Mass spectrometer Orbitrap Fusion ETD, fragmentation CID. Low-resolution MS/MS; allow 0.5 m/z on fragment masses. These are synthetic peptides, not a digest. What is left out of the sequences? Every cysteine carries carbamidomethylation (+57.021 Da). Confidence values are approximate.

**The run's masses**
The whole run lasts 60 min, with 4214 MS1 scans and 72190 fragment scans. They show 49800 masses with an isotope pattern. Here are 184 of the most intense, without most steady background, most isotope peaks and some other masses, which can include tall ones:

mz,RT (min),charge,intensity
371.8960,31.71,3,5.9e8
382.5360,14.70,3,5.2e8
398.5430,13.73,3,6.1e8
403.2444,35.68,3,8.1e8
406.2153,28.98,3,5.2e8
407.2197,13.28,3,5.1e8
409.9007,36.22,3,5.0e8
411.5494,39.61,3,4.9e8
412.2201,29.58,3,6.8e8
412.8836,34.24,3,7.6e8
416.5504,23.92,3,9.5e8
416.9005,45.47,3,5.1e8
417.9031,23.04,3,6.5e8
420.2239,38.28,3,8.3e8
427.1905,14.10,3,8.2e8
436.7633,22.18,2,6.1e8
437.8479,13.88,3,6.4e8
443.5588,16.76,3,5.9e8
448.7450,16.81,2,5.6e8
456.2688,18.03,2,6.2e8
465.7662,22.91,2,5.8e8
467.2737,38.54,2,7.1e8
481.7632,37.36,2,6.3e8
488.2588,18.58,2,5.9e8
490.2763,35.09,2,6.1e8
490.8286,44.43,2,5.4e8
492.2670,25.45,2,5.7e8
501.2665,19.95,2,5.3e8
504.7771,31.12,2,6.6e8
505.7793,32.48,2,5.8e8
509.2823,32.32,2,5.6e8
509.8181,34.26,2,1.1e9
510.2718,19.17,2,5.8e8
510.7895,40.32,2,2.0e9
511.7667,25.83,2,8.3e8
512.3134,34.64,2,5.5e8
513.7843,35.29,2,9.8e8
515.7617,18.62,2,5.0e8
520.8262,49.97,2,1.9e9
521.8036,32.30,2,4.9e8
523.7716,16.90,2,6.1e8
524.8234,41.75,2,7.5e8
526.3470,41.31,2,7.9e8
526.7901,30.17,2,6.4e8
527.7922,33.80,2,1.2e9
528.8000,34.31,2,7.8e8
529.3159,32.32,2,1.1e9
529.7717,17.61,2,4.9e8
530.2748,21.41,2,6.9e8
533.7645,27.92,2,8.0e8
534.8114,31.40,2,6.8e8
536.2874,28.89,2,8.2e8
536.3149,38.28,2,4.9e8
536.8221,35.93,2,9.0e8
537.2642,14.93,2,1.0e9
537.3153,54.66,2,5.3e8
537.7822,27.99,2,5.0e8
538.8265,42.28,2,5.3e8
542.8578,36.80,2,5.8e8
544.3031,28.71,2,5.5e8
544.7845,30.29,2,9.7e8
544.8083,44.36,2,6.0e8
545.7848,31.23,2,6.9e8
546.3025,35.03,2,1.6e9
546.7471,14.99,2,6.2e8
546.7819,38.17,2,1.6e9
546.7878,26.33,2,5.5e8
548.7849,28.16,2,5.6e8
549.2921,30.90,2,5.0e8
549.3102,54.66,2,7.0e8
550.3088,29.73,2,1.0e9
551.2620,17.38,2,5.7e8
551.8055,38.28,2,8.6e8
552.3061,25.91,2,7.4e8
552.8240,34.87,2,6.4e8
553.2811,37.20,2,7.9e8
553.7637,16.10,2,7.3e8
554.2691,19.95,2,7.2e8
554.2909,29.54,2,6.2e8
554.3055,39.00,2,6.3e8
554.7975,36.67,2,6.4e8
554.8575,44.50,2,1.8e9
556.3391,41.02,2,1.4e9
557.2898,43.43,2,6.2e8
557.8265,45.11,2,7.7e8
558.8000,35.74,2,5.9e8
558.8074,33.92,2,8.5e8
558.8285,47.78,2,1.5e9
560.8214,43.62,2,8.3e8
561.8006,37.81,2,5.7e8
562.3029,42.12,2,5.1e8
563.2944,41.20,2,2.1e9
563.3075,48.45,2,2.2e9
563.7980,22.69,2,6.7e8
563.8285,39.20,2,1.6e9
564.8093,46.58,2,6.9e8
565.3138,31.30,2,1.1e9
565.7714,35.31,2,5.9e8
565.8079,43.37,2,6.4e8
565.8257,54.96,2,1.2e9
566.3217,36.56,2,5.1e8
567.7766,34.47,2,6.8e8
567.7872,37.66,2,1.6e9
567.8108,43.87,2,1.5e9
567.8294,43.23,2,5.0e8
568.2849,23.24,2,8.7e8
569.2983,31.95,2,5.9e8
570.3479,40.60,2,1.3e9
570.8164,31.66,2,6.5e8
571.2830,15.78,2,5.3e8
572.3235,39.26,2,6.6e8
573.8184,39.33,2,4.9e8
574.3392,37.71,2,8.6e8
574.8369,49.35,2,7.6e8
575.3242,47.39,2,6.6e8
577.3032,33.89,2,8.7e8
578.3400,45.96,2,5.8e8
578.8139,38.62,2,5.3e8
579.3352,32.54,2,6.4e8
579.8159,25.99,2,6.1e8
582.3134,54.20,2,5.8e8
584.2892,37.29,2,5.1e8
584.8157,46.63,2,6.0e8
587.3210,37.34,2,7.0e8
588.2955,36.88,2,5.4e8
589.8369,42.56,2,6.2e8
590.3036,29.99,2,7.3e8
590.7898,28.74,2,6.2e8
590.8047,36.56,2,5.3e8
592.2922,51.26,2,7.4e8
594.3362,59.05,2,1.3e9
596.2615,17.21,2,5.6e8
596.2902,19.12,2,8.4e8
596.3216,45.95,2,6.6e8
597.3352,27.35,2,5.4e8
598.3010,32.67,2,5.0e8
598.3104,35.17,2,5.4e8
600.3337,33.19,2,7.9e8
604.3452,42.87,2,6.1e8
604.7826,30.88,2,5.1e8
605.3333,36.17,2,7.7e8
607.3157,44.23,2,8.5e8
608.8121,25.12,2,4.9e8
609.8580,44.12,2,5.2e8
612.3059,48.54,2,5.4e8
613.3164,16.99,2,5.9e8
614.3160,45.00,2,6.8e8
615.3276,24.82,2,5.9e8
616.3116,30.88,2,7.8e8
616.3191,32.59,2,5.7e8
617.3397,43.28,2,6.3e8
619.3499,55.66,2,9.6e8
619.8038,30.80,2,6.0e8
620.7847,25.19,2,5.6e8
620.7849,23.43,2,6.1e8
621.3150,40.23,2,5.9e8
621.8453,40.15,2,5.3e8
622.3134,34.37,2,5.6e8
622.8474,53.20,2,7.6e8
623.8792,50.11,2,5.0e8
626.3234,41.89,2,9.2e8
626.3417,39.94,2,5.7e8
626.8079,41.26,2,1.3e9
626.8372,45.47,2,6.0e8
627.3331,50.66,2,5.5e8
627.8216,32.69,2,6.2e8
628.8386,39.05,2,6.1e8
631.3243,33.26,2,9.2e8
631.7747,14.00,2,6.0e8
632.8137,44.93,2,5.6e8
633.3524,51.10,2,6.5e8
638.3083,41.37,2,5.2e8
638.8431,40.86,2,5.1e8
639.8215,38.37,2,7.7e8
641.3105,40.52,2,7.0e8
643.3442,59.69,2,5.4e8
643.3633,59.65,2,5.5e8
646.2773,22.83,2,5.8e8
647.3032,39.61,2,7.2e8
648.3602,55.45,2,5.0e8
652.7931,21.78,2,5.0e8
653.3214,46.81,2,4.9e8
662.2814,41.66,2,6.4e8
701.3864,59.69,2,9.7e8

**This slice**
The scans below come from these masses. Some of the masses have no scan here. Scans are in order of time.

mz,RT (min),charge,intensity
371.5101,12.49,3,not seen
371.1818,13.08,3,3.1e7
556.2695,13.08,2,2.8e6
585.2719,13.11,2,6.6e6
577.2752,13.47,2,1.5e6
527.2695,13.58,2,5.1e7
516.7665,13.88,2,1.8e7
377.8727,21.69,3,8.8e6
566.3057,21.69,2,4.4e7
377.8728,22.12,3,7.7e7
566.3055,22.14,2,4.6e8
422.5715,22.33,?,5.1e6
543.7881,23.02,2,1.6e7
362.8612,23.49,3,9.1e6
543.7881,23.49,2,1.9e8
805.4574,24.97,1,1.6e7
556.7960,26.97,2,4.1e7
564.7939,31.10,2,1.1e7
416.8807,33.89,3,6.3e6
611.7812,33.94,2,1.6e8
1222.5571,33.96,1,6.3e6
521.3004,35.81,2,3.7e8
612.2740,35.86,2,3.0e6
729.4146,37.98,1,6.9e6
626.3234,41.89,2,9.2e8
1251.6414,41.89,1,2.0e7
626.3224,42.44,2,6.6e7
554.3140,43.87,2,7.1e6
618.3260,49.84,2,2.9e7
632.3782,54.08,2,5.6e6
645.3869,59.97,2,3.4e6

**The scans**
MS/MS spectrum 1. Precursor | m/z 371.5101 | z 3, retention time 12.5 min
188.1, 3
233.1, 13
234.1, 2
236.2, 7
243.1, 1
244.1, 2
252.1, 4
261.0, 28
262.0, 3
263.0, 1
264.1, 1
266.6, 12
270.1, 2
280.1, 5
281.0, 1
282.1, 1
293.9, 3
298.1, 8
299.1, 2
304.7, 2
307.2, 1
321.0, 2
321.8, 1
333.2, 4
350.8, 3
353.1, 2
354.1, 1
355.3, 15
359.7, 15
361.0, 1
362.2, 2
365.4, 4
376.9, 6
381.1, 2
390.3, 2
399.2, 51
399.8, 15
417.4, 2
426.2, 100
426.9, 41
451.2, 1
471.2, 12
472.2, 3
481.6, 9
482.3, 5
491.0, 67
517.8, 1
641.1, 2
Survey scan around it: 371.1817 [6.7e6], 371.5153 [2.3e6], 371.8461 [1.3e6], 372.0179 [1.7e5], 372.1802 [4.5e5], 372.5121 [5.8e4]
Best match: MEVSGHPQ(+0.98)AR
Confidence in the match: 50%
Runners-up: MEVSGHPQAR at M+1 5%; none of these 45%
A deamidated peptide is hard to tell from a heavier isotope of the unmodified one.
Fragment ions under the best match: y3^2 (188.1) | a2 (233.1) | b2 (261.0) | b6^2 (321.0) | y8^2 (426.9) | y9^2 (491.0)

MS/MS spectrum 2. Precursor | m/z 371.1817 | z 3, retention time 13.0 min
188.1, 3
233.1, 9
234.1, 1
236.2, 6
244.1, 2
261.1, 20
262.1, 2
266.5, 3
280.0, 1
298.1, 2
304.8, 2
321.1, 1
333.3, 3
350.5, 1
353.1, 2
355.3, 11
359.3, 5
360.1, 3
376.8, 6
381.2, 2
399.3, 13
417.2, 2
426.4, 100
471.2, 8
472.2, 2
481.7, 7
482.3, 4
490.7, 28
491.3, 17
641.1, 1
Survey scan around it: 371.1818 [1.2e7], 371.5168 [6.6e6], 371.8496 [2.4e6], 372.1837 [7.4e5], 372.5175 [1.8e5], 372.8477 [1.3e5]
Best match: MEVSGHPQAR
Confidence in the match: 99%
Fragment ions: a2 (233.1) | y4^2 (236.2) | b2 (261.1) | y6^2 (333.3) | y7^2 (376.8) | y8^2 (426.4) | y4 (471.2) | y4 M+1 (472.2) | y9-H2O^2 (481.7) | y9^2 (490.7)

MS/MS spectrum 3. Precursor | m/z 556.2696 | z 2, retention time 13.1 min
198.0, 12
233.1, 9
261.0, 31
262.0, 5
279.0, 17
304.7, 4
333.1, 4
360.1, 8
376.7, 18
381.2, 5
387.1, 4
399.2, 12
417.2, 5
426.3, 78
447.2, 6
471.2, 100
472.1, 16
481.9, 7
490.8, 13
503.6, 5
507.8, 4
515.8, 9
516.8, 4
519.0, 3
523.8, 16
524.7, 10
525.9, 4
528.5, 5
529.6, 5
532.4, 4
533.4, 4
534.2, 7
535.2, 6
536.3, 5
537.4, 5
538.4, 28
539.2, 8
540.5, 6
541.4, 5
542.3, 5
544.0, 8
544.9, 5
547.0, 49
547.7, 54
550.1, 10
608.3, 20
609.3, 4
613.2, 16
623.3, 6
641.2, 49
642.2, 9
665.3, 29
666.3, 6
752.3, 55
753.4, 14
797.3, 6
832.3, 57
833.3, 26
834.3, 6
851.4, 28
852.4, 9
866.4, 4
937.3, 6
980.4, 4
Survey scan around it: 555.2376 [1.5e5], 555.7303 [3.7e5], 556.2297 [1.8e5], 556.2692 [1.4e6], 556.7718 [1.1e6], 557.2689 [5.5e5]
The same neutral mass as scan 2, in a different charge state and at about the same time. Recurring here: that scan's b2, y4, y6^2, y7^2, y8^2 and y9^2.
Best match: MEVSGHPQAR
Confidence in the match: 99%
Fragment ions: a2 (233.1) | b2 (261.0) | y5^2 (304.7) | y6^2 (333.1) | b3 (360.1) | y7^2 (376.7) | y8^2 (426.3) | b4 (447.2) | y4 (471.2) | y4 M+1 (472.1) | y9^2 (490.8) | precursor-H2O^2 (547.7) | y5 (608.3) | y5 M+1 (609.3) | a6 (613.2) | b6-H2O (623.3) | b6 (641.2) | b6 M+1 (642.2) | y6 (665.3) | y6 M+1 (666.3) | y7 (752.3) | y7 M+1 (753.4) | y8 (851.4) | y8 M+1 (852.4) | b8 (866.4) | b9 (937.3) | y9 (980.4)

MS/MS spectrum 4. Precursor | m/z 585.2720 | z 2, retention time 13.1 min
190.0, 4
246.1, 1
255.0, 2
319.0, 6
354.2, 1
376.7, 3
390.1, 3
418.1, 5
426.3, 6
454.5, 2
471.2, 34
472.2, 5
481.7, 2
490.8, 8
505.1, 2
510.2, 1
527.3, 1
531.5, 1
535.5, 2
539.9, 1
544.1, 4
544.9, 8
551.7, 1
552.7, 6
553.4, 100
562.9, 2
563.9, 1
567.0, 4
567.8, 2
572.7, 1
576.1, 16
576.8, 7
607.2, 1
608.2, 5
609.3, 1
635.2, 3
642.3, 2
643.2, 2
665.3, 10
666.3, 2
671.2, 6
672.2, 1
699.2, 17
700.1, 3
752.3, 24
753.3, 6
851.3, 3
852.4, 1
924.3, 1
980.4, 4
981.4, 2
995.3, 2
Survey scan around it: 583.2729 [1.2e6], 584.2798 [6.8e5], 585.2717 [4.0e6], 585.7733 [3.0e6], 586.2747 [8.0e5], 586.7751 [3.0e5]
Relative to scan 3, the neutral mass is about 58.00 Da heavier. Shared peaks include scan 3's y5, y6, y7, y7^2, y8, y8^2, y9 and y9^2. Moved by the same mass: scan 3's b2 to 319.0, b3 to 418.1, b6 to 699.2, b8 to 924.3, b9 to 995.3.
Best match: (+42.01)-M(+15.99)EVSGHPQAR
Confidence in the match: 99%
Fragment ions: b1 (190.0) | y2 (246.1) | b2 (319.0) | y7^2 (376.7) | a3 (390.1) | b3 (418.1) | y8^2 (426.3) | y4 (471.2) | y4 M+1 (472.2) | y9-H2O^2 (481.7) | y9^2 (490.8) | b5-H2O (544.1) | precursor-H2O^2 (576.1) | y5 (608.2) | y5 M+1 (609.3) | y6 (665.3) | y6 M+1 (666.3) | a6 (671.2) | b6 (699.2) | b6 M+1 (700.1) | y7 (752.3) | y7 M+1 (753.3) | y8 (851.3) | y8 M+1 (852.4) | b8 (924.3) | y9 (980.4) | y9 M+1 (981.4) | b9 (995.3)

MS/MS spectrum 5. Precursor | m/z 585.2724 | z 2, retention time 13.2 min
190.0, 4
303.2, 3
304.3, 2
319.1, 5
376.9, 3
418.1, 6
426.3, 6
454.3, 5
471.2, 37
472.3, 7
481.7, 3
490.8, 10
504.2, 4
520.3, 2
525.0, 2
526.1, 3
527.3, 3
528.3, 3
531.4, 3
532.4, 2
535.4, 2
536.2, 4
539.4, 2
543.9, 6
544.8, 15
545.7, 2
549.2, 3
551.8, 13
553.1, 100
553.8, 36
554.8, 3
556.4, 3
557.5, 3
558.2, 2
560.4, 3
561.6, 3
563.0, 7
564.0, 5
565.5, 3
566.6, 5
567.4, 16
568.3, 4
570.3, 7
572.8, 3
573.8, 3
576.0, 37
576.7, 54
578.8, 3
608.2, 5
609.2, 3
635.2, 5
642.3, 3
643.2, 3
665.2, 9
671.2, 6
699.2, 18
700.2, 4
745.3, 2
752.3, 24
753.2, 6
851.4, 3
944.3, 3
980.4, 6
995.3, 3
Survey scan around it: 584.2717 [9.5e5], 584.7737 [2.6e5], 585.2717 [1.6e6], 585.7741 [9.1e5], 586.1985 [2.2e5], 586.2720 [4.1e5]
The same precursor as scan 4 and at about the same time. The peaks in common include that scan's b9, y4, y5, y6, y7, y8, y9 and y9^2.
Best match: (+42.01)-M(+15.99)EVSGHPQAR
Confidence in the match: 99%
Fragment ions: b1 (190.0) | b2 (319.1) | b3 (418.1) | y4 (471.2) | y4 M+1 (472.3) | y9^2 (490.8) | precursor-H2O^2 (576.0) | y5 (608.2) | y5 M+1 (609.2) | y6 (665.2) | a6 (671.2) | b6 (699.2) | b6 M+1 (700.2) | y7 (752.3) | y7 M+1 (753.2) | y8 (851.4) | y9 (980.4) | b9 (995.3)

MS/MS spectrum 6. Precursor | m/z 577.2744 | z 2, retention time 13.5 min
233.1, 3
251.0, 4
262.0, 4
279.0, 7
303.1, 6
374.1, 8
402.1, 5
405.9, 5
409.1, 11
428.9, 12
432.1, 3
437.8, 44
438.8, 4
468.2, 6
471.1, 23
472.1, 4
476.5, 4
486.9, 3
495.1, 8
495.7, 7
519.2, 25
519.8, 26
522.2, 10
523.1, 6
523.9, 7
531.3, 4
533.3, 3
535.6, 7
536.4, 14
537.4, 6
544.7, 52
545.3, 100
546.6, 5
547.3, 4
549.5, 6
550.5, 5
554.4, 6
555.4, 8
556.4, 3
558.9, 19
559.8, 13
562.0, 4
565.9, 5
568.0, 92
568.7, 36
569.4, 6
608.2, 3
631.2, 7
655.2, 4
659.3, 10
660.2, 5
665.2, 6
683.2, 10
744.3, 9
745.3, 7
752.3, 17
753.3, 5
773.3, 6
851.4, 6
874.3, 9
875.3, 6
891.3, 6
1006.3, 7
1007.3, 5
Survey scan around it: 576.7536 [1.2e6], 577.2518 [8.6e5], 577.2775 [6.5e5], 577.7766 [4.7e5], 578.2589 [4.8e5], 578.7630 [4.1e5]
Compared with scan 4, the neutral mass is about 16.00 Da lighter. Recurring here: scan 4's y5, y7 and y8. Shifted by that mass: scan 4's b2 to 303.1, b3 to 402.1, b6 to 683.2.
Best match: (+42.01)-MEVSGHPQAR
Confidence in the match: 95%
Fragment ions: b2 (303.1) | b3 (402.1) | y4 or b4-H2O (471.1) | precursor-H2O^2 (568.0) | y5 (608.2) | b6 (683.2) | y7 (752.3) | y7 M+1 (753.3) | y8 (851.4) | b8-NH3 (891.3)

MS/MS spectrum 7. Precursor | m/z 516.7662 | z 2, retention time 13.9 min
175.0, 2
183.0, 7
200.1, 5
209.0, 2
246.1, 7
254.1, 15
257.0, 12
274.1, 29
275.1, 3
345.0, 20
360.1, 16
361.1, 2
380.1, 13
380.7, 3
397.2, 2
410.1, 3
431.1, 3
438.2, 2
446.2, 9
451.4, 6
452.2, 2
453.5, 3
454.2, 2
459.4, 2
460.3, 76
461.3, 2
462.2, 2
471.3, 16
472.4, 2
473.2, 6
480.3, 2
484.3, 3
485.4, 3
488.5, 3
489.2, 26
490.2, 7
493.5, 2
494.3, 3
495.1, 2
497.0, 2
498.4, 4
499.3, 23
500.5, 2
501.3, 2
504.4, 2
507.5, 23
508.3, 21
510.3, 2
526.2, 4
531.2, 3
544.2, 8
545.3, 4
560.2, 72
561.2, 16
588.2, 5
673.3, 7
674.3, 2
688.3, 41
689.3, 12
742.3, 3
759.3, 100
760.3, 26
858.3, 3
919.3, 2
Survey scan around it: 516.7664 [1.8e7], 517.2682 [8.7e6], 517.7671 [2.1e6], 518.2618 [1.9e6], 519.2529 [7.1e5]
Best match: LCAKAENAR
Confidence in the match: 99%
Fragment ions: y1 (175.0) | b2-NH3 (257.0) | b2 (274.1) | b3 (345.0) | y3 (360.1) | y3 M+1 (361.1) | y7^2 (380.1) | y8^2 (460.3) | b4 (473.2) | y4 (489.2) | y4 M+1 (490.2) | precursor-H2O^2 (507.5) | b5-H2O (526.2) | b5 (544.2) | b5 M+1 (545.3) | y5 (560.2) | y5 M+1 (561.2) | b6 (673.3) | b6 M+1 (674.3) | y6 (688.3) | y6 M+1 (689.3) | y7-NH3 (742.3) | y7 (759.3) | y7 M+1 (760.3) | b8 (858.3)

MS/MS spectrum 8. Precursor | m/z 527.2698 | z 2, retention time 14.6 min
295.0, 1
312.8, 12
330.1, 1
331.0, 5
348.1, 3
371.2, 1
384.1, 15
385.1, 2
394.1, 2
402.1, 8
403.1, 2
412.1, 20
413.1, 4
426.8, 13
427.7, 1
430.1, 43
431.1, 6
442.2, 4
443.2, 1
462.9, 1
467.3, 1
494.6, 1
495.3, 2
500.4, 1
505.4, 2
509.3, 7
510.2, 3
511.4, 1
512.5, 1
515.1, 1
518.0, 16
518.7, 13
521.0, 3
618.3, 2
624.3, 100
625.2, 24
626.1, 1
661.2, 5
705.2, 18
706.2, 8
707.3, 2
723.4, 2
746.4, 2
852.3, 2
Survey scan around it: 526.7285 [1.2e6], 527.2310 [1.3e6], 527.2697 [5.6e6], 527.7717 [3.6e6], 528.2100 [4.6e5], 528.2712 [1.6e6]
Best match: ESNVPPPSAR
Confidence in the match: 90%
Fragment ions: y6^2 (312.8) | b3 (331.0) | a4 (402.1) | b4-H2O or y4-H2O (412.1) | y4 or b4 (430.1) | precursor-H2O^2 (518.0) | y6 (624.3) | y6 M+1 (625.2)

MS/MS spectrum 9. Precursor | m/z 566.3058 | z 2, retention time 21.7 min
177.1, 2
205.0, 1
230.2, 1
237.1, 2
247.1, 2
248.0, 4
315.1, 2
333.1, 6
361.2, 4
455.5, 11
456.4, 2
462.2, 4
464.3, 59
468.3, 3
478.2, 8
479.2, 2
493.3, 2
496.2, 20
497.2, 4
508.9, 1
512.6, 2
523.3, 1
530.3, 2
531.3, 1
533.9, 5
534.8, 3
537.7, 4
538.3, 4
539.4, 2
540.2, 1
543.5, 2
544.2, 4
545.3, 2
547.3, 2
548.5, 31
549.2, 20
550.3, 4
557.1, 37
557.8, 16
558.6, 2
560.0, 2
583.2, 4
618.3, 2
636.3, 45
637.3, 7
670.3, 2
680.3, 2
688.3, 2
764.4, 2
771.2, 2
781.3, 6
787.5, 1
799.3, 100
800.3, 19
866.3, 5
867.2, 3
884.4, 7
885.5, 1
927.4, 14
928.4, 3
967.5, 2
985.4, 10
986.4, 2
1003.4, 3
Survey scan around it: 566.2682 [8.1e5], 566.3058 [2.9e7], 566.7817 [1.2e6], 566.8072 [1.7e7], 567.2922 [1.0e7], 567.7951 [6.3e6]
Best match: GFKYSSTLTK
Confidence in the match: 99%
Fragment ions: a2 (177.1) | y2 (248.0) | b3-H2O (315.1) | b3 (333.1) | y3 (361.2) | y4 (462.2) | y8^2 (464.3) | a4 (468.3) | b4-H2O (478.2) | b4 (496.2) | b4 M+1 (497.2) | y9^2 (537.7) | y5 (549.2) | y5 M+1 (550.3) | precursor-H2O^2 (557.1) | b5 (583.2) | y6 (636.3) | y6 M+1 (637.3) | b6 (670.3) | b7 (771.2) | y7-H2O (781.3) | y7 (799.3) | y7 M+1 (800.3) | b8-H2O (866.3) | b8 (884.4) | b8 M+1 (885.5) | y8 (927.4) | y8 M+1 (928.4) | b9 (985.4) | b9 M+1 (986.4)

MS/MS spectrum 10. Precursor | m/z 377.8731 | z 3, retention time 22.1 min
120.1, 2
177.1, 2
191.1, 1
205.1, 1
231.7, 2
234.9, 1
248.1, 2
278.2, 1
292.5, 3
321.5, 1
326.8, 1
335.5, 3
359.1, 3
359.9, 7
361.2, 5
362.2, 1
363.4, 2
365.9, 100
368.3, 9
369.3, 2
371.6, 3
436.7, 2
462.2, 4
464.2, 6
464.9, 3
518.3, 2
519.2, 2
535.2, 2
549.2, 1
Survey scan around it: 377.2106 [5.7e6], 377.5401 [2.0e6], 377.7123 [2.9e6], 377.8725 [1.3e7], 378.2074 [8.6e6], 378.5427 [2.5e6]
Same neutral mass as scan 9, in a different charge state and at about the same time. The peaks in common include that scan's y3, y4 and y8^2.
Best match: GFKYSSTLTK
Confidence in the match: 90%
Fragment ions: b5^2 (292.5) | y9^3 (359.1) | y3 (361.2) | y3 M+1 (362.2) | y4 (462.2) | y8^2 (464.2)

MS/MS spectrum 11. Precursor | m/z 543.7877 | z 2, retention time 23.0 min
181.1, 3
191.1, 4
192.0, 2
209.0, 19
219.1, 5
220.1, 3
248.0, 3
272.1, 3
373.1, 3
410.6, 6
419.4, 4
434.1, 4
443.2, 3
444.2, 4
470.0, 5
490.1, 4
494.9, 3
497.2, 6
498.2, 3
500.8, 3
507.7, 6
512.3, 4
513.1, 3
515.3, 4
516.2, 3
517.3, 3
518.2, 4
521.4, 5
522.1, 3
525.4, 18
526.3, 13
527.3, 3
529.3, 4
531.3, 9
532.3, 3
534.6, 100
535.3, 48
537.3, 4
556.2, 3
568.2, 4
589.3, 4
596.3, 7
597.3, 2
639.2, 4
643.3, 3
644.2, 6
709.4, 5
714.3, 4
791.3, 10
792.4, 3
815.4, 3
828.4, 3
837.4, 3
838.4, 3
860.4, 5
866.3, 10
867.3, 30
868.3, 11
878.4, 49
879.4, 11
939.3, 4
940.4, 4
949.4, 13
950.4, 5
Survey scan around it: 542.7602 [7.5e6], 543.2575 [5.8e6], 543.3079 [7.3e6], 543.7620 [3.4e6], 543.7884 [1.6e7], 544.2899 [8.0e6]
Best match: HASFLSATPR
Confidence in the match: 99%
Fragment ions: b2 (209.0) | y2 (272.1) | y3 (373.1) | b4 (443.2) | y4 (444.2) | y5 (531.3) | y5 M+1 (532.3) | precursor-H2O^2 (534.6) | b5 (556.2) | b6 (643.3) | y6 (644.2) | b7 (714.3) | y7 (791.3) | y7 M+1 (792.4) | b8 (815.4) | y8-H2O (860.4) | y8 (878.4) | y8 M+1 (879.4) | y9 (949.4) | y9 M+1 (950.4)

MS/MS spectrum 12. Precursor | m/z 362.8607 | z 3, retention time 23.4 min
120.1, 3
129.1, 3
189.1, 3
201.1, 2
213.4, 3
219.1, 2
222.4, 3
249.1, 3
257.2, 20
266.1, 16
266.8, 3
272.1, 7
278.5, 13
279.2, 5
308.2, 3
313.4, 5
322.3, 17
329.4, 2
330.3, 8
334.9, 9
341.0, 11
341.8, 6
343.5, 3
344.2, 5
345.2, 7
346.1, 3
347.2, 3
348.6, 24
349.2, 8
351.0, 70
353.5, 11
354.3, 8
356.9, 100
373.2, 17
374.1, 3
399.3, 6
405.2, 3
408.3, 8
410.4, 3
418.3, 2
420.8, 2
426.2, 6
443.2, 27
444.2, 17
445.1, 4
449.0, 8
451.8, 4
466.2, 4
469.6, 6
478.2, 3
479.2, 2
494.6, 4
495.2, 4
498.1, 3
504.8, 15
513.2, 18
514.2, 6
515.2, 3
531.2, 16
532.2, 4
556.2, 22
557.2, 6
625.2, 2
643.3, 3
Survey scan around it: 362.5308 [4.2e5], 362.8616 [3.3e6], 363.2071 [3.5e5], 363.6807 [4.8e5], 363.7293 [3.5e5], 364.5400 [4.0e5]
Same neutral mass as scan 11, at another charge and at about the same time. Shared peaks include that scan's b4, b5, b6, y2, y3, y4 and y5.
Best match: HASFLSATPR
Confidence in the match: 98%
Fragment ions: imm(F) (120.1) | y5-H2O^2 (257.2) | y5^2 (266.1) | y2 (272.1) | b5^2 (278.5) | b6^2 (322.3) | b7-H2O^2 (348.6) | precursor-H2O^3 (356.9) | y3 (373.2) | y3 M+1 (374.1) | b8^2 (408.3) | b4 (443.2) | y4 (444.2) | y4 M+1 (445.1) | y5-H2O (513.2) | y5-H2O M+1 (514.2) | y5 (531.2) | y5 M+1 (532.2) | b5 (556.2) | b5 M+1 (557.2) | b6 (643.3)

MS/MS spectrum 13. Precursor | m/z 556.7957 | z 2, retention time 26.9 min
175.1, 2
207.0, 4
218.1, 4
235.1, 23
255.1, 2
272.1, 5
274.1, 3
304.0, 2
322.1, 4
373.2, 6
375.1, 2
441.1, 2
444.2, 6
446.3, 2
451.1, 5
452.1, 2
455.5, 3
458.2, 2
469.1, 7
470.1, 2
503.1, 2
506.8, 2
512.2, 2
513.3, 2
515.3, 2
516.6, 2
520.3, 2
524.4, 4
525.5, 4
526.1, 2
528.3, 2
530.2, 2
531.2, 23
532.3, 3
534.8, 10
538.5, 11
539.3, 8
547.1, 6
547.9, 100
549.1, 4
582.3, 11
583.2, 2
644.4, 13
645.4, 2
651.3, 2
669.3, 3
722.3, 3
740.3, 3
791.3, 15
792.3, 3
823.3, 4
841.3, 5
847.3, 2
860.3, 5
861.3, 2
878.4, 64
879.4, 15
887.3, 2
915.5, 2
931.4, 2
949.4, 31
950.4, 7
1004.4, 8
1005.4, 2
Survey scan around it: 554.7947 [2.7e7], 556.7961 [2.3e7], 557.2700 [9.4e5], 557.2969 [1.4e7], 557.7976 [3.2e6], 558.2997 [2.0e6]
Compared with scan 11, the neutral mass is about 26.02 Da heavier. Shared peaks include scan 11's y2, y3, y4, y5, y6, y7, y8 and y9. Moved by the same mass: scan 11's b2 to 235.1, b4 to 469.1, b5 to 582.3, b6 to 669.3, b7 to 740.3.
Best match: (+26.02)-HASFLSATPR
Confidence in the match: 85%
Runners-up: none of these 15%
Fragment ions: y1 (175.1) | a2 (207.0) | b2 (235.1) | y2 (272.1) | b3 (322.1) | y3 (373.2) | y4 (444.2) | b4-H2O (451.1) | b4 (469.1) | b4 M+1 (470.1) | y5 (531.2) | y5 M+1 (532.3) | precursor-H2O^2 (547.9) | b5 (582.3) | b5 M+1 (583.2) | y6 (644.4) | y6 M+1 (645.4) | b6-H2O (651.3) | b6 (669.3) | b7-H2O (722.3) | b7 (740.3) | y7 (791.3) | y7 M+1 (792.3) | b8-H2O (823.3) | b8 (841.3) | y8-H2O (860.3) | y8 (878.4) | y8 M+1 (879.4) | y9-H2O (931.4) | y9 (949.4) | y9 M+1 (950.4)

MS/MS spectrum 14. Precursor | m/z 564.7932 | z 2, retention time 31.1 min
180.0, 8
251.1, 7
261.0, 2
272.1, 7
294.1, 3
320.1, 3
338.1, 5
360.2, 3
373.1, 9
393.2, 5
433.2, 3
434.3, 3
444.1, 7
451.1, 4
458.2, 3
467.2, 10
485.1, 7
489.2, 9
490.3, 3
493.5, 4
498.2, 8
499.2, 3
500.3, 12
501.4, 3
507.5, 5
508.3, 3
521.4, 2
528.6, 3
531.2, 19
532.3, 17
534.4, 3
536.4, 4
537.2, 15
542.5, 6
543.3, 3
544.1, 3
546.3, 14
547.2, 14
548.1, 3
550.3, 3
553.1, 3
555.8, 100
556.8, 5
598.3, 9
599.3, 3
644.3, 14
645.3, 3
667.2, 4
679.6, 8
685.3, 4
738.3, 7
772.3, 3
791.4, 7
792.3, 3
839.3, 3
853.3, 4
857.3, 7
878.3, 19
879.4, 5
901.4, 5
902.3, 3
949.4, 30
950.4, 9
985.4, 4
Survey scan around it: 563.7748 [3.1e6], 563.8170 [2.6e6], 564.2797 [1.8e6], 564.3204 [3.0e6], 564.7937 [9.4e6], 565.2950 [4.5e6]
Relative to scan 11, the neutral mass is about 42.01 Da heavier. The peaks in common include that scan's y2, y3, y4, y5, y6, y7, y8 and y9. Shifted by that mass: scan 11's b2 to 251.1, b4 to 485.1, b5 to 598.3, b6 to 685.3, b8 to 857.3.
Best match: (+42.01)-HASFLSATPR
Confidence in the match: 85%
Runners-up: none of these 15%
Fragment ions: b1 (180.0) | b2 (251.1) | y2 (272.1) | b3-H2O (320.1) | b3 (338.1) | y3 (373.1) | y4 (444.1) | b4-H2O (467.2) | b4 (485.1) | y5 (531.2) | precursor-H2O^2 (555.8) | b5 (598.3) | b5 M+1 (599.3) | y6 (644.3) | y6 M+1 (645.3) | b6-H2O (667.2) | b6 (685.3) | b7-H2O (738.3) | y7 (791.4) | y7 M+1 (792.3) | b8-H2O (839.3) | b8 (857.3) | y8 (878.3) | y8 M+1 (879.4) | y9 (949.4) | y9 M+1 (950.4)

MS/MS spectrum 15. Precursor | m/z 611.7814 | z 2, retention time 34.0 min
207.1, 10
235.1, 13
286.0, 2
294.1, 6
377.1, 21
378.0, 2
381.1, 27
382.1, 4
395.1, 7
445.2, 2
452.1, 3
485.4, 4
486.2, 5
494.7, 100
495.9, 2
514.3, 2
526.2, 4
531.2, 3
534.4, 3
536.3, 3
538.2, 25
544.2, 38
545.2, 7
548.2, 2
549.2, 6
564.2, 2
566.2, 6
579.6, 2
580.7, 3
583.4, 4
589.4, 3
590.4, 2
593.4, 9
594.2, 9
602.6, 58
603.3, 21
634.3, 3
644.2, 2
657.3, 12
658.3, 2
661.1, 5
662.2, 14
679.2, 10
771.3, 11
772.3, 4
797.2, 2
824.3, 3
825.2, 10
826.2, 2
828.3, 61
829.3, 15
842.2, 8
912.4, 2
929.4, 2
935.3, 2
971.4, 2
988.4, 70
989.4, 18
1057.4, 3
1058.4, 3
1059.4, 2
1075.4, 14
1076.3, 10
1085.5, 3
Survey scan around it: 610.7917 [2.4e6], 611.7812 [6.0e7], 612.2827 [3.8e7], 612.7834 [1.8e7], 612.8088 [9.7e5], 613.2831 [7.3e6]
Best match: FSCGNIYSFK
Confidence in the match: 99%
Fragment ions: a2 (207.1) | b2 (235.1) | y2 (294.1) | b3-H2O (377.1) | y3 (381.1) | y3 M+1 (382.1) | b3 (395.1) | b4 (452.1) | y8^2 (494.7) | y4-H2O (526.2) | y9^2 (538.2) | y4 (544.2) | y4 M+1 (545.2) | b5-H2O (548.2) | b5-NH3 (549.2) | b5 (566.2) | precursor-H2O^2 (602.6) | y5 (657.3) | y5 M+1 (658.3) | b6-H2O (661.1) | b6-NH3 (662.2) | b6 (679.2) | y6 (771.3) | y6 M+1 (772.3) | b7-H2O (824.3) | b7-NH3 (825.2) | b7-NH3 M+1 (826.2) | y7 (828.3) | y7 M+1 (829.3) | b7 (842.2) | b8 (929.4) | y8-NH3 (971.4) | y8 (988.4) | y8 M+1 (989.4) | y9-H2O (1057.4) | y9 (1075.4)

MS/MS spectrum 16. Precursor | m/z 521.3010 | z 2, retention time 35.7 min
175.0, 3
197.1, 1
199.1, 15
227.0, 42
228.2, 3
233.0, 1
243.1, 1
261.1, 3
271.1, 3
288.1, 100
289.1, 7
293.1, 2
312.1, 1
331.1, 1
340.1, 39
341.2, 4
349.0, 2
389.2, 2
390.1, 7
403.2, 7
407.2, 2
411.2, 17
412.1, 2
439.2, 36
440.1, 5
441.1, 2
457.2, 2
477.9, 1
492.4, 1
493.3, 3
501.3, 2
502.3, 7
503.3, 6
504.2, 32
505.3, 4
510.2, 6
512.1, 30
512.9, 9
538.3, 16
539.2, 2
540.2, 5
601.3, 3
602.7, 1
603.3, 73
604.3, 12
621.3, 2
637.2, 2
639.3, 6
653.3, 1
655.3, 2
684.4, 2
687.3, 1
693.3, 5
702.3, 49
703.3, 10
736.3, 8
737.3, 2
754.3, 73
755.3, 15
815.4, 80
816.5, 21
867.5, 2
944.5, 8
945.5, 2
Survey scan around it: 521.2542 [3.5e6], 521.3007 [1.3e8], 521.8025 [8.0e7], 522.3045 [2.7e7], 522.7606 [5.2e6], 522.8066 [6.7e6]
Best match: PELVVTDLR
Confidence in the match: 99%
Fragment ions: y1 (175.0) | a2 (199.1) | b2 (227.0) | y2-NH3 (271.1) | y2 (288.1) | b3 (340.1) | y3 (403.2) | a4 (411.2) | b4 (439.2) | b4 M+1 (440.1) | y4 (504.2) | y4 M+1 (505.3) | a5 (510.2) | precursor-H2O^2 (512.1) | b5 (538.3) | b5 M+1 (539.2) | y5 (603.3) | y5 M+1 (604.3) | b6 (639.3) | y6 (702.3) | y6 M+1 (703.3) | b7-H2O (736.3) | b7 (754.3) | b7 M+1 (755.3) | y7 (815.4) | y7 M+1 (816.5) | y8 (944.5) | y8 M+1 (945.5)

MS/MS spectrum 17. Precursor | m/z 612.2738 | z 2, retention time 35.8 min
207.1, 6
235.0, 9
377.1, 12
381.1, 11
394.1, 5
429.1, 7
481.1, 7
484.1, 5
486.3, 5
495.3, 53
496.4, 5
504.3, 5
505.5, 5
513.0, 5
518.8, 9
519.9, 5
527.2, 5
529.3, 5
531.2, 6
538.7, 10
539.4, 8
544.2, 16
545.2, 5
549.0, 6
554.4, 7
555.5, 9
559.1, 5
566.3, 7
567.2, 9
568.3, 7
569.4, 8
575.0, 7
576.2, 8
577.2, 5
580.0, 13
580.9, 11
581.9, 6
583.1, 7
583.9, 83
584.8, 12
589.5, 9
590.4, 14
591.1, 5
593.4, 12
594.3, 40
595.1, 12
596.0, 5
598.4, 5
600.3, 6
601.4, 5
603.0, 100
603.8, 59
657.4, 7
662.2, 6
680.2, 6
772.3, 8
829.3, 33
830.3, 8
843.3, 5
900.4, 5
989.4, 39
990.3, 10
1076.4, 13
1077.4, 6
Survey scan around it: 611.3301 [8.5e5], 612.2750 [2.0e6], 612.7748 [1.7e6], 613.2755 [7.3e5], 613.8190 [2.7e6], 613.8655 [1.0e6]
Relative to scan 15, the neutral mass is about 0.98 Da heavier. The peaks in common include scan 15's b2, y3, y4, y5 and y9^2.
Best match: FSCGN(+0.98)IYSFK
Confidence in the match: 99%
Fragment ions: a2 (207.1) | b2 (235.0) | b3-H2O (377.1) | y3 (381.1) | y8^2 (495.3) | y4-NH3 (527.2) | y9^2 (538.7) | y4 (544.2) | y4 M+1 (545.2) | b5 (567.2) | precursor-H2O^2 (603.0) | y5 (657.4) | b6-H2O (662.2) | b6 (680.2) | y6 (772.3) | y7 (829.3) | y7 M+1 (830.3) | b7 (843.3) | y8 (989.4) | y8 M+1 (990.3) | y9 (1076.4) | b9 (1077.4)

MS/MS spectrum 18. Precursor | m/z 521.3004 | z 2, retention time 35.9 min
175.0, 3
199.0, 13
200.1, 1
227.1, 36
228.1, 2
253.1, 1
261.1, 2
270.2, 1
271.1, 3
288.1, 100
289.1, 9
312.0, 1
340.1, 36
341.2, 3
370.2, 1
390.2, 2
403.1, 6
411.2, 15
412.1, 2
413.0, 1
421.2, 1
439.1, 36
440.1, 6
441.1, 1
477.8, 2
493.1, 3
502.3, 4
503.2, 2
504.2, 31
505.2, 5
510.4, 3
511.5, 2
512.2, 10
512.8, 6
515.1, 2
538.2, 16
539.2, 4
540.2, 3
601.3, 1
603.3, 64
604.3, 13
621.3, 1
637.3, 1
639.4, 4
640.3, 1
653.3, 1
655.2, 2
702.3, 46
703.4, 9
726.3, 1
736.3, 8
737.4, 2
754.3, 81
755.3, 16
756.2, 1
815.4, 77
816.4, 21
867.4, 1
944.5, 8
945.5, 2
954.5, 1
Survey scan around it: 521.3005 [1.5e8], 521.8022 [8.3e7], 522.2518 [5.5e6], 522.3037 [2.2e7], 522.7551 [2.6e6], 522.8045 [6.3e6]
Same precursor as scan 16 and at about the same time. The peaks in common include that scan's y1, y2, y3, y4, y5, y6, y7 and y8.
Best match: PELVVTDLR
Confidence in the match: 99%
Fragment ions: y1 (175.0) | a2 (199.0) | b2 (227.1) | y2-NH3 (271.1) | y2 (288.1) | b3 (340.1) | y3 (403.1) | a4 (411.2) | b4 (439.1) | b4 M+1 (440.1) | y4 (504.2) | y4 M+1 (505.2) | precursor-H2O^2 (512.2) | b5 (538.2) | b5 M+1 (539.2) | y5 (603.3) | y5 M+1 (604.3) | b6 (639.4) | b6 M+1 (640.3) | y6 (702.3) | y6 M+1 (703.4) | b7-H2O (736.3) | b7-H2O M+1 (737.4) | b7 (754.3) | b7 M+1 (755.3) | y7 (815.4) | y7 M+1 (816.4) | b8 (867.4) | y8 (944.5) | y8 M+1 (945.5)

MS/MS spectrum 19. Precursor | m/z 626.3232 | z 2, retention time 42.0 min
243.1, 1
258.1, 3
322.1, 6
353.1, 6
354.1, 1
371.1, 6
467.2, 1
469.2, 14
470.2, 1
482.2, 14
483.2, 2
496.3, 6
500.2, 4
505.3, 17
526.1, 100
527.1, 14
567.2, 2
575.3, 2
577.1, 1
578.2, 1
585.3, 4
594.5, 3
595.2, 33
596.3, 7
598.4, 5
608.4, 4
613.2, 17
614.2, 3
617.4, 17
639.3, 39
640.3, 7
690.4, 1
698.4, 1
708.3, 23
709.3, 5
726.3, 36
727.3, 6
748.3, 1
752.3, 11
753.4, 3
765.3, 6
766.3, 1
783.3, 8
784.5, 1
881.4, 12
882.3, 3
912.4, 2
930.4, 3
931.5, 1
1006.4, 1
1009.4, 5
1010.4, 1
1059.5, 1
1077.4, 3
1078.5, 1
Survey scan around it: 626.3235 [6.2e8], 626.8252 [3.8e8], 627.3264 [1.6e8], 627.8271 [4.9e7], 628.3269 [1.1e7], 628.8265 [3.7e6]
Best match: EIQELLGFM(+15.99)R
Confidence in the match: 99%
Fragment ions: y2 (322.1) | b3-H2O (353.1) | b3 (371.1) | y3 (469.2) | y3 M+1 (470.2) | b4-H2O (482.2) | b4 (500.2) | y8^2 (505.3) | y4 (526.1) | y4 M+1 (527.1) | a5 (585.3) | b5-H2O (595.2) | b5 (613.2) | b5 M+1 (614.2) | precursor-H2O^2 (617.4) | y5 (639.3) | y5 M+1 (640.3) | b6-H2O (708.3) | b6 (726.3) | b6 M+1 (727.3) | y6 (752.3) | y6 M+1 (753.4) | b7-H2O (765.3) | b7 (783.3) | b7 M+1 (784.5) | y7 (881.4) | y7 M+1 (882.3) | b8-H2O (912.4) | b8 (930.4) | b8 M+1 (931.5) | y8 (1009.4) | y8 M+1 (1010.4) | b9-H2O (1059.5) | b9 (1077.4) | b9 M+1 (1078.5)

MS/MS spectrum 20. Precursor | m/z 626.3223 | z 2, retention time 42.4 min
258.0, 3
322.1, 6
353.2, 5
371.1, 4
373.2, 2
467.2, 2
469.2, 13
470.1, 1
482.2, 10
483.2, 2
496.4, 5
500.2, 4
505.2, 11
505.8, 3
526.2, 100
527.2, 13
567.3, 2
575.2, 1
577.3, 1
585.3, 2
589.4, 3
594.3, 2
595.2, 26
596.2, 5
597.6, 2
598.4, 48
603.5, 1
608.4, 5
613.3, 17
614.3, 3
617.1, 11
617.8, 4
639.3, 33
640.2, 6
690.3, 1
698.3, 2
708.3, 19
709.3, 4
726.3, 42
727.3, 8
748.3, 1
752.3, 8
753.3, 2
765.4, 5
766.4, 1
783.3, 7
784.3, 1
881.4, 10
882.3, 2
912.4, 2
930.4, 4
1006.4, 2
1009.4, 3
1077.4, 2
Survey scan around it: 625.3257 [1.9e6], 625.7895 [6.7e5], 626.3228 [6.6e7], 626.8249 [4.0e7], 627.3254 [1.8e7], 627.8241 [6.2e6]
Same precursor as scan 19 and at about the same time. Recurring here: scan 19's y2, y3, y4, y5, y6, y7, y8 and y8^2.
Best match: EIQELLGFM(+15.99)R
Confidence in the match: 99%
Fragment ions: y2 (322.1) | b3-H2O (353.2) | b3 (371.1) | y3 (469.2) | y3 M+1 (470.1) | b4-H2O (482.2) | b4 (500.2) | y8^2 (505.2) | y4 (526.2) | y4 M+1 (527.2) | a5 (585.3) | b5-H2O (595.2) | b5 (613.3) | b5 M+1 (614.3) | precursor-H2O^2 (617.1) | y5 (639.3) | y5 M+1 (640.2) | a6 (698.3) | b6-H2O (708.3) | b6 (726.3) | b6 M+1 (727.3) | y6 (752.3) | y6 M+1 (753.3) | b7-H2O (765.4) | b7 (783.3) | b7 M+1 (784.3) | y7 (881.4) | y7 M+1 (882.3) | b8 (930.4) | y8 (1009.4) | b9 (1077.4)

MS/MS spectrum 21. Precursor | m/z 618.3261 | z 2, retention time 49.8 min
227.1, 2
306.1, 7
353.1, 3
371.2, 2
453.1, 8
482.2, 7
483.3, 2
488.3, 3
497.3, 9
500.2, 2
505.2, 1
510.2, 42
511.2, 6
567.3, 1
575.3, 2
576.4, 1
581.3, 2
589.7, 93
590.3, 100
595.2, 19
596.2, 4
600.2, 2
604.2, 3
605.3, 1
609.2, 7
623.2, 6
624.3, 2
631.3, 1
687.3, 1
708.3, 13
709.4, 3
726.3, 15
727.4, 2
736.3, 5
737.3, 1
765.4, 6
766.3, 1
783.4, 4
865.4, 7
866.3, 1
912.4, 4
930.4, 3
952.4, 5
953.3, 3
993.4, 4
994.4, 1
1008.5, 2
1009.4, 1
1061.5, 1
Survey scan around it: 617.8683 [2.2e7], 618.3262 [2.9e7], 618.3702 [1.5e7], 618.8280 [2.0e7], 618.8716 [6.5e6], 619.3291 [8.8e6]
Compared with scan 20, this peptide measures about 15.99 Da lighter. Shared peaks include scan 20's b3, b4, b6, b7 and b8. Moved by the same mass: scan 20's y2 to 306.1, y3 to 453.1, y4 to 510.2, y5 to 623.2, y6 to 736.3.
Best match: EIQELLGFMR
Confidence in the match: 99%
Fragment ions: y2 (306.1) | b3-H2O (353.1) | b3 (371.2) | y3 (453.1) | b4-H2O (482.2) | y8^2 (497.3) | b4 (500.2) | y4 (510.2) | y4 M+1 (511.2) | b5-H2O (595.2) | precursor-H2O^2 (609.2) | y5 (623.2) | y5 M+1 (624.3) | b6-H2O (708.3) | b6 (726.3) | b6 M+1 (727.4) | y6 (736.3) | y6 M+1 (737.3) | b7-H2O (765.4) | b7 (783.4) | y7 (865.4) | y7 M+1 (866.3) | b8-H2O (912.4) | b8 (930.4) | y8 (993.4) | y8 M+1 (994.4)

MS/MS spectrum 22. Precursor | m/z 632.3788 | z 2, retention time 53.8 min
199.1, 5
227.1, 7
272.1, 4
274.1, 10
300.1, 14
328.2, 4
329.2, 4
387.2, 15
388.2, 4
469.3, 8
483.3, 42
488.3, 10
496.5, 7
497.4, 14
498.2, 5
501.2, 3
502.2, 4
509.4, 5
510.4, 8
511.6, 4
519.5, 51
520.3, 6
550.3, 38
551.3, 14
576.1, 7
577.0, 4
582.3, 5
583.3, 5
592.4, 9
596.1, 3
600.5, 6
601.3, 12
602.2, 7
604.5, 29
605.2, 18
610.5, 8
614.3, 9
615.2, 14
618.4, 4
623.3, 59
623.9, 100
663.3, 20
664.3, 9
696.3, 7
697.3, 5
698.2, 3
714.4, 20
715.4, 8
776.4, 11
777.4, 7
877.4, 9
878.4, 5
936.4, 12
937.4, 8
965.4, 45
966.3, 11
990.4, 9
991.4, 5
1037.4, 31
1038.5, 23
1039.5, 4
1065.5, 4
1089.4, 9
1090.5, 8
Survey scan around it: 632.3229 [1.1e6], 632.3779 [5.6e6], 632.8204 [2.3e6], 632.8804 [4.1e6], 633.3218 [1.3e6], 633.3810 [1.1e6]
Best match: LLTCLLYIVR
Confidence in the match: 99%
Fragment ions: a2 (199.1) | b2 (227.1) | y2 (274.1) | a3 (300.1) | b3 (328.2) | y3 (387.2) | y3 M+1 (388.2) | b4 (488.3) | y8-H2O^2 (510.4) | y8^2 (519.5) | y4 (550.3) | y4 M+1 (551.3) | b5-H2O (583.3) | b5 (601.3) | precursor-H2O^2 (623.3) | y5 (663.3) | y5 M+1 (664.3) | b6-H2O (696.3) | b6 (714.4) | b6 M+1 (715.4) | y6 (776.4) | y6 M+1 (777.4) | b7 (877.4) | b7 M+1 (878.4) | y7 (936.4) | y7 M+1 (937.4) | b8 (990.4) | b8 M+1 (991.4) | y8 (1037.4) | y8 M+1 (1038.5) | b9 (1089.4)

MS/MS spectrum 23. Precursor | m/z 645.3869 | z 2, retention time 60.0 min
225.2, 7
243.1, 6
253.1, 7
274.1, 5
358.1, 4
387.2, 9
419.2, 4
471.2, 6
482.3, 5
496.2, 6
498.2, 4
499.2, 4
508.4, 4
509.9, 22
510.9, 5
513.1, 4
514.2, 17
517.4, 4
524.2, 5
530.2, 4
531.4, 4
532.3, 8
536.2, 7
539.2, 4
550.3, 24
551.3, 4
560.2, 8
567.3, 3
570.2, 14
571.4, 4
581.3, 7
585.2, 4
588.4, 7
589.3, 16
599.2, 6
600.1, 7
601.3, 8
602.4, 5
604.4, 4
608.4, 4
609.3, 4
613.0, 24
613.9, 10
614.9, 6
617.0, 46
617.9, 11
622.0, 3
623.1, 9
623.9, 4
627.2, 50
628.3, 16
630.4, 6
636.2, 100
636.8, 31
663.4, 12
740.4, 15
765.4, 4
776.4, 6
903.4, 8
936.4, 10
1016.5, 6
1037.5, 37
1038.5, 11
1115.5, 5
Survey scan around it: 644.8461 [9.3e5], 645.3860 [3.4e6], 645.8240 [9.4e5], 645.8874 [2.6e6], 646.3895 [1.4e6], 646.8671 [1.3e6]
Against scan 22, the neutral mass is about 26.02 Da heavier. Shared peaks include scan 22's y2, y3, y4, y5, y6, y7 and y8. Moved by the same mass: that scan's b2 to 253.1, b4 to 514.2, b5 to 627.2, b6 to 740.4, b7 to 903.4.
Best match: (+26.02)-LLTCLLYIVR
Confidence in the match: 90%
Fragment ions: a2 (225.2) | b2 (253.1) | y2 (274.1) | y3 (387.2) | b4-H2O (496.2) | b4 (514.2) | y4-H2O (532.3) | y4 (550.3) | y4 M+1 (551.3) | b5-H2O (609.3) | b5 (627.2) | b5 M+1 (628.3) | precursor-H2O^2 (636.2) | y5 (663.4) | b6 (740.4) | y6 (776.4) | b7 (903.4) | y7 (936.4) | b8 (1016.5) | y8 (1037.5) | y8 M+1 (1038.5) | b9 (1115.5)

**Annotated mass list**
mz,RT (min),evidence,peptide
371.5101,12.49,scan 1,MEVSGHPQ(+0.98)AR (uncertain)
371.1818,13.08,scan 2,MEVSGHPQAR
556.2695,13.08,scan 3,MEVSGHPQAR
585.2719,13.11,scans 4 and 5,(+42.01)-M(+15.99)EVSGHPQAR
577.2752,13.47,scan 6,(+42.01)-MEVSGHPQAR
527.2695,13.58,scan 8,ESNVPPPSAR
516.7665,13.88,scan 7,LCAKAENAR
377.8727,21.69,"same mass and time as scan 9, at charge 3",GFKYSSTLTK
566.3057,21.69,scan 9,GFKYSSTLTK
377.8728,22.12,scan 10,GFKYSSTLTK
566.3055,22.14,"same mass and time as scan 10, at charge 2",GFKYSSTLTK
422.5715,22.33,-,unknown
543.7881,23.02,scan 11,HASFLSATPR
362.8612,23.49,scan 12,HASFLSATPR
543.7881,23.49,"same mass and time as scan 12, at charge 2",HASFLSATPR
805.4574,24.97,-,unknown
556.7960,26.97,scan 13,(+26.02)-HASFLSATPR
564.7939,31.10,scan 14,(+42.01)-HASFLSATPR
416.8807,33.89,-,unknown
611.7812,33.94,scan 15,FSCGNIYSFK
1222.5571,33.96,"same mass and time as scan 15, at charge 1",FSCGNIYSFK
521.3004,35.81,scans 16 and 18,PELVVTDLR
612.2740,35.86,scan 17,FSCGN(+0.98)IYSFK
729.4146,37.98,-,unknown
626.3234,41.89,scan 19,EIQELLGFM(+15.99)R
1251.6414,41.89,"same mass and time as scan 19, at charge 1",EIQELLGFM(+15.99)R
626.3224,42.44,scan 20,EIQELLGFM(+15.99)R
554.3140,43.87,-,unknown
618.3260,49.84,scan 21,EIQELLGFMR
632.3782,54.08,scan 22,LLTCLLYIVR
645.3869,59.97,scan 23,(+26.02)-LLTCLLYIVR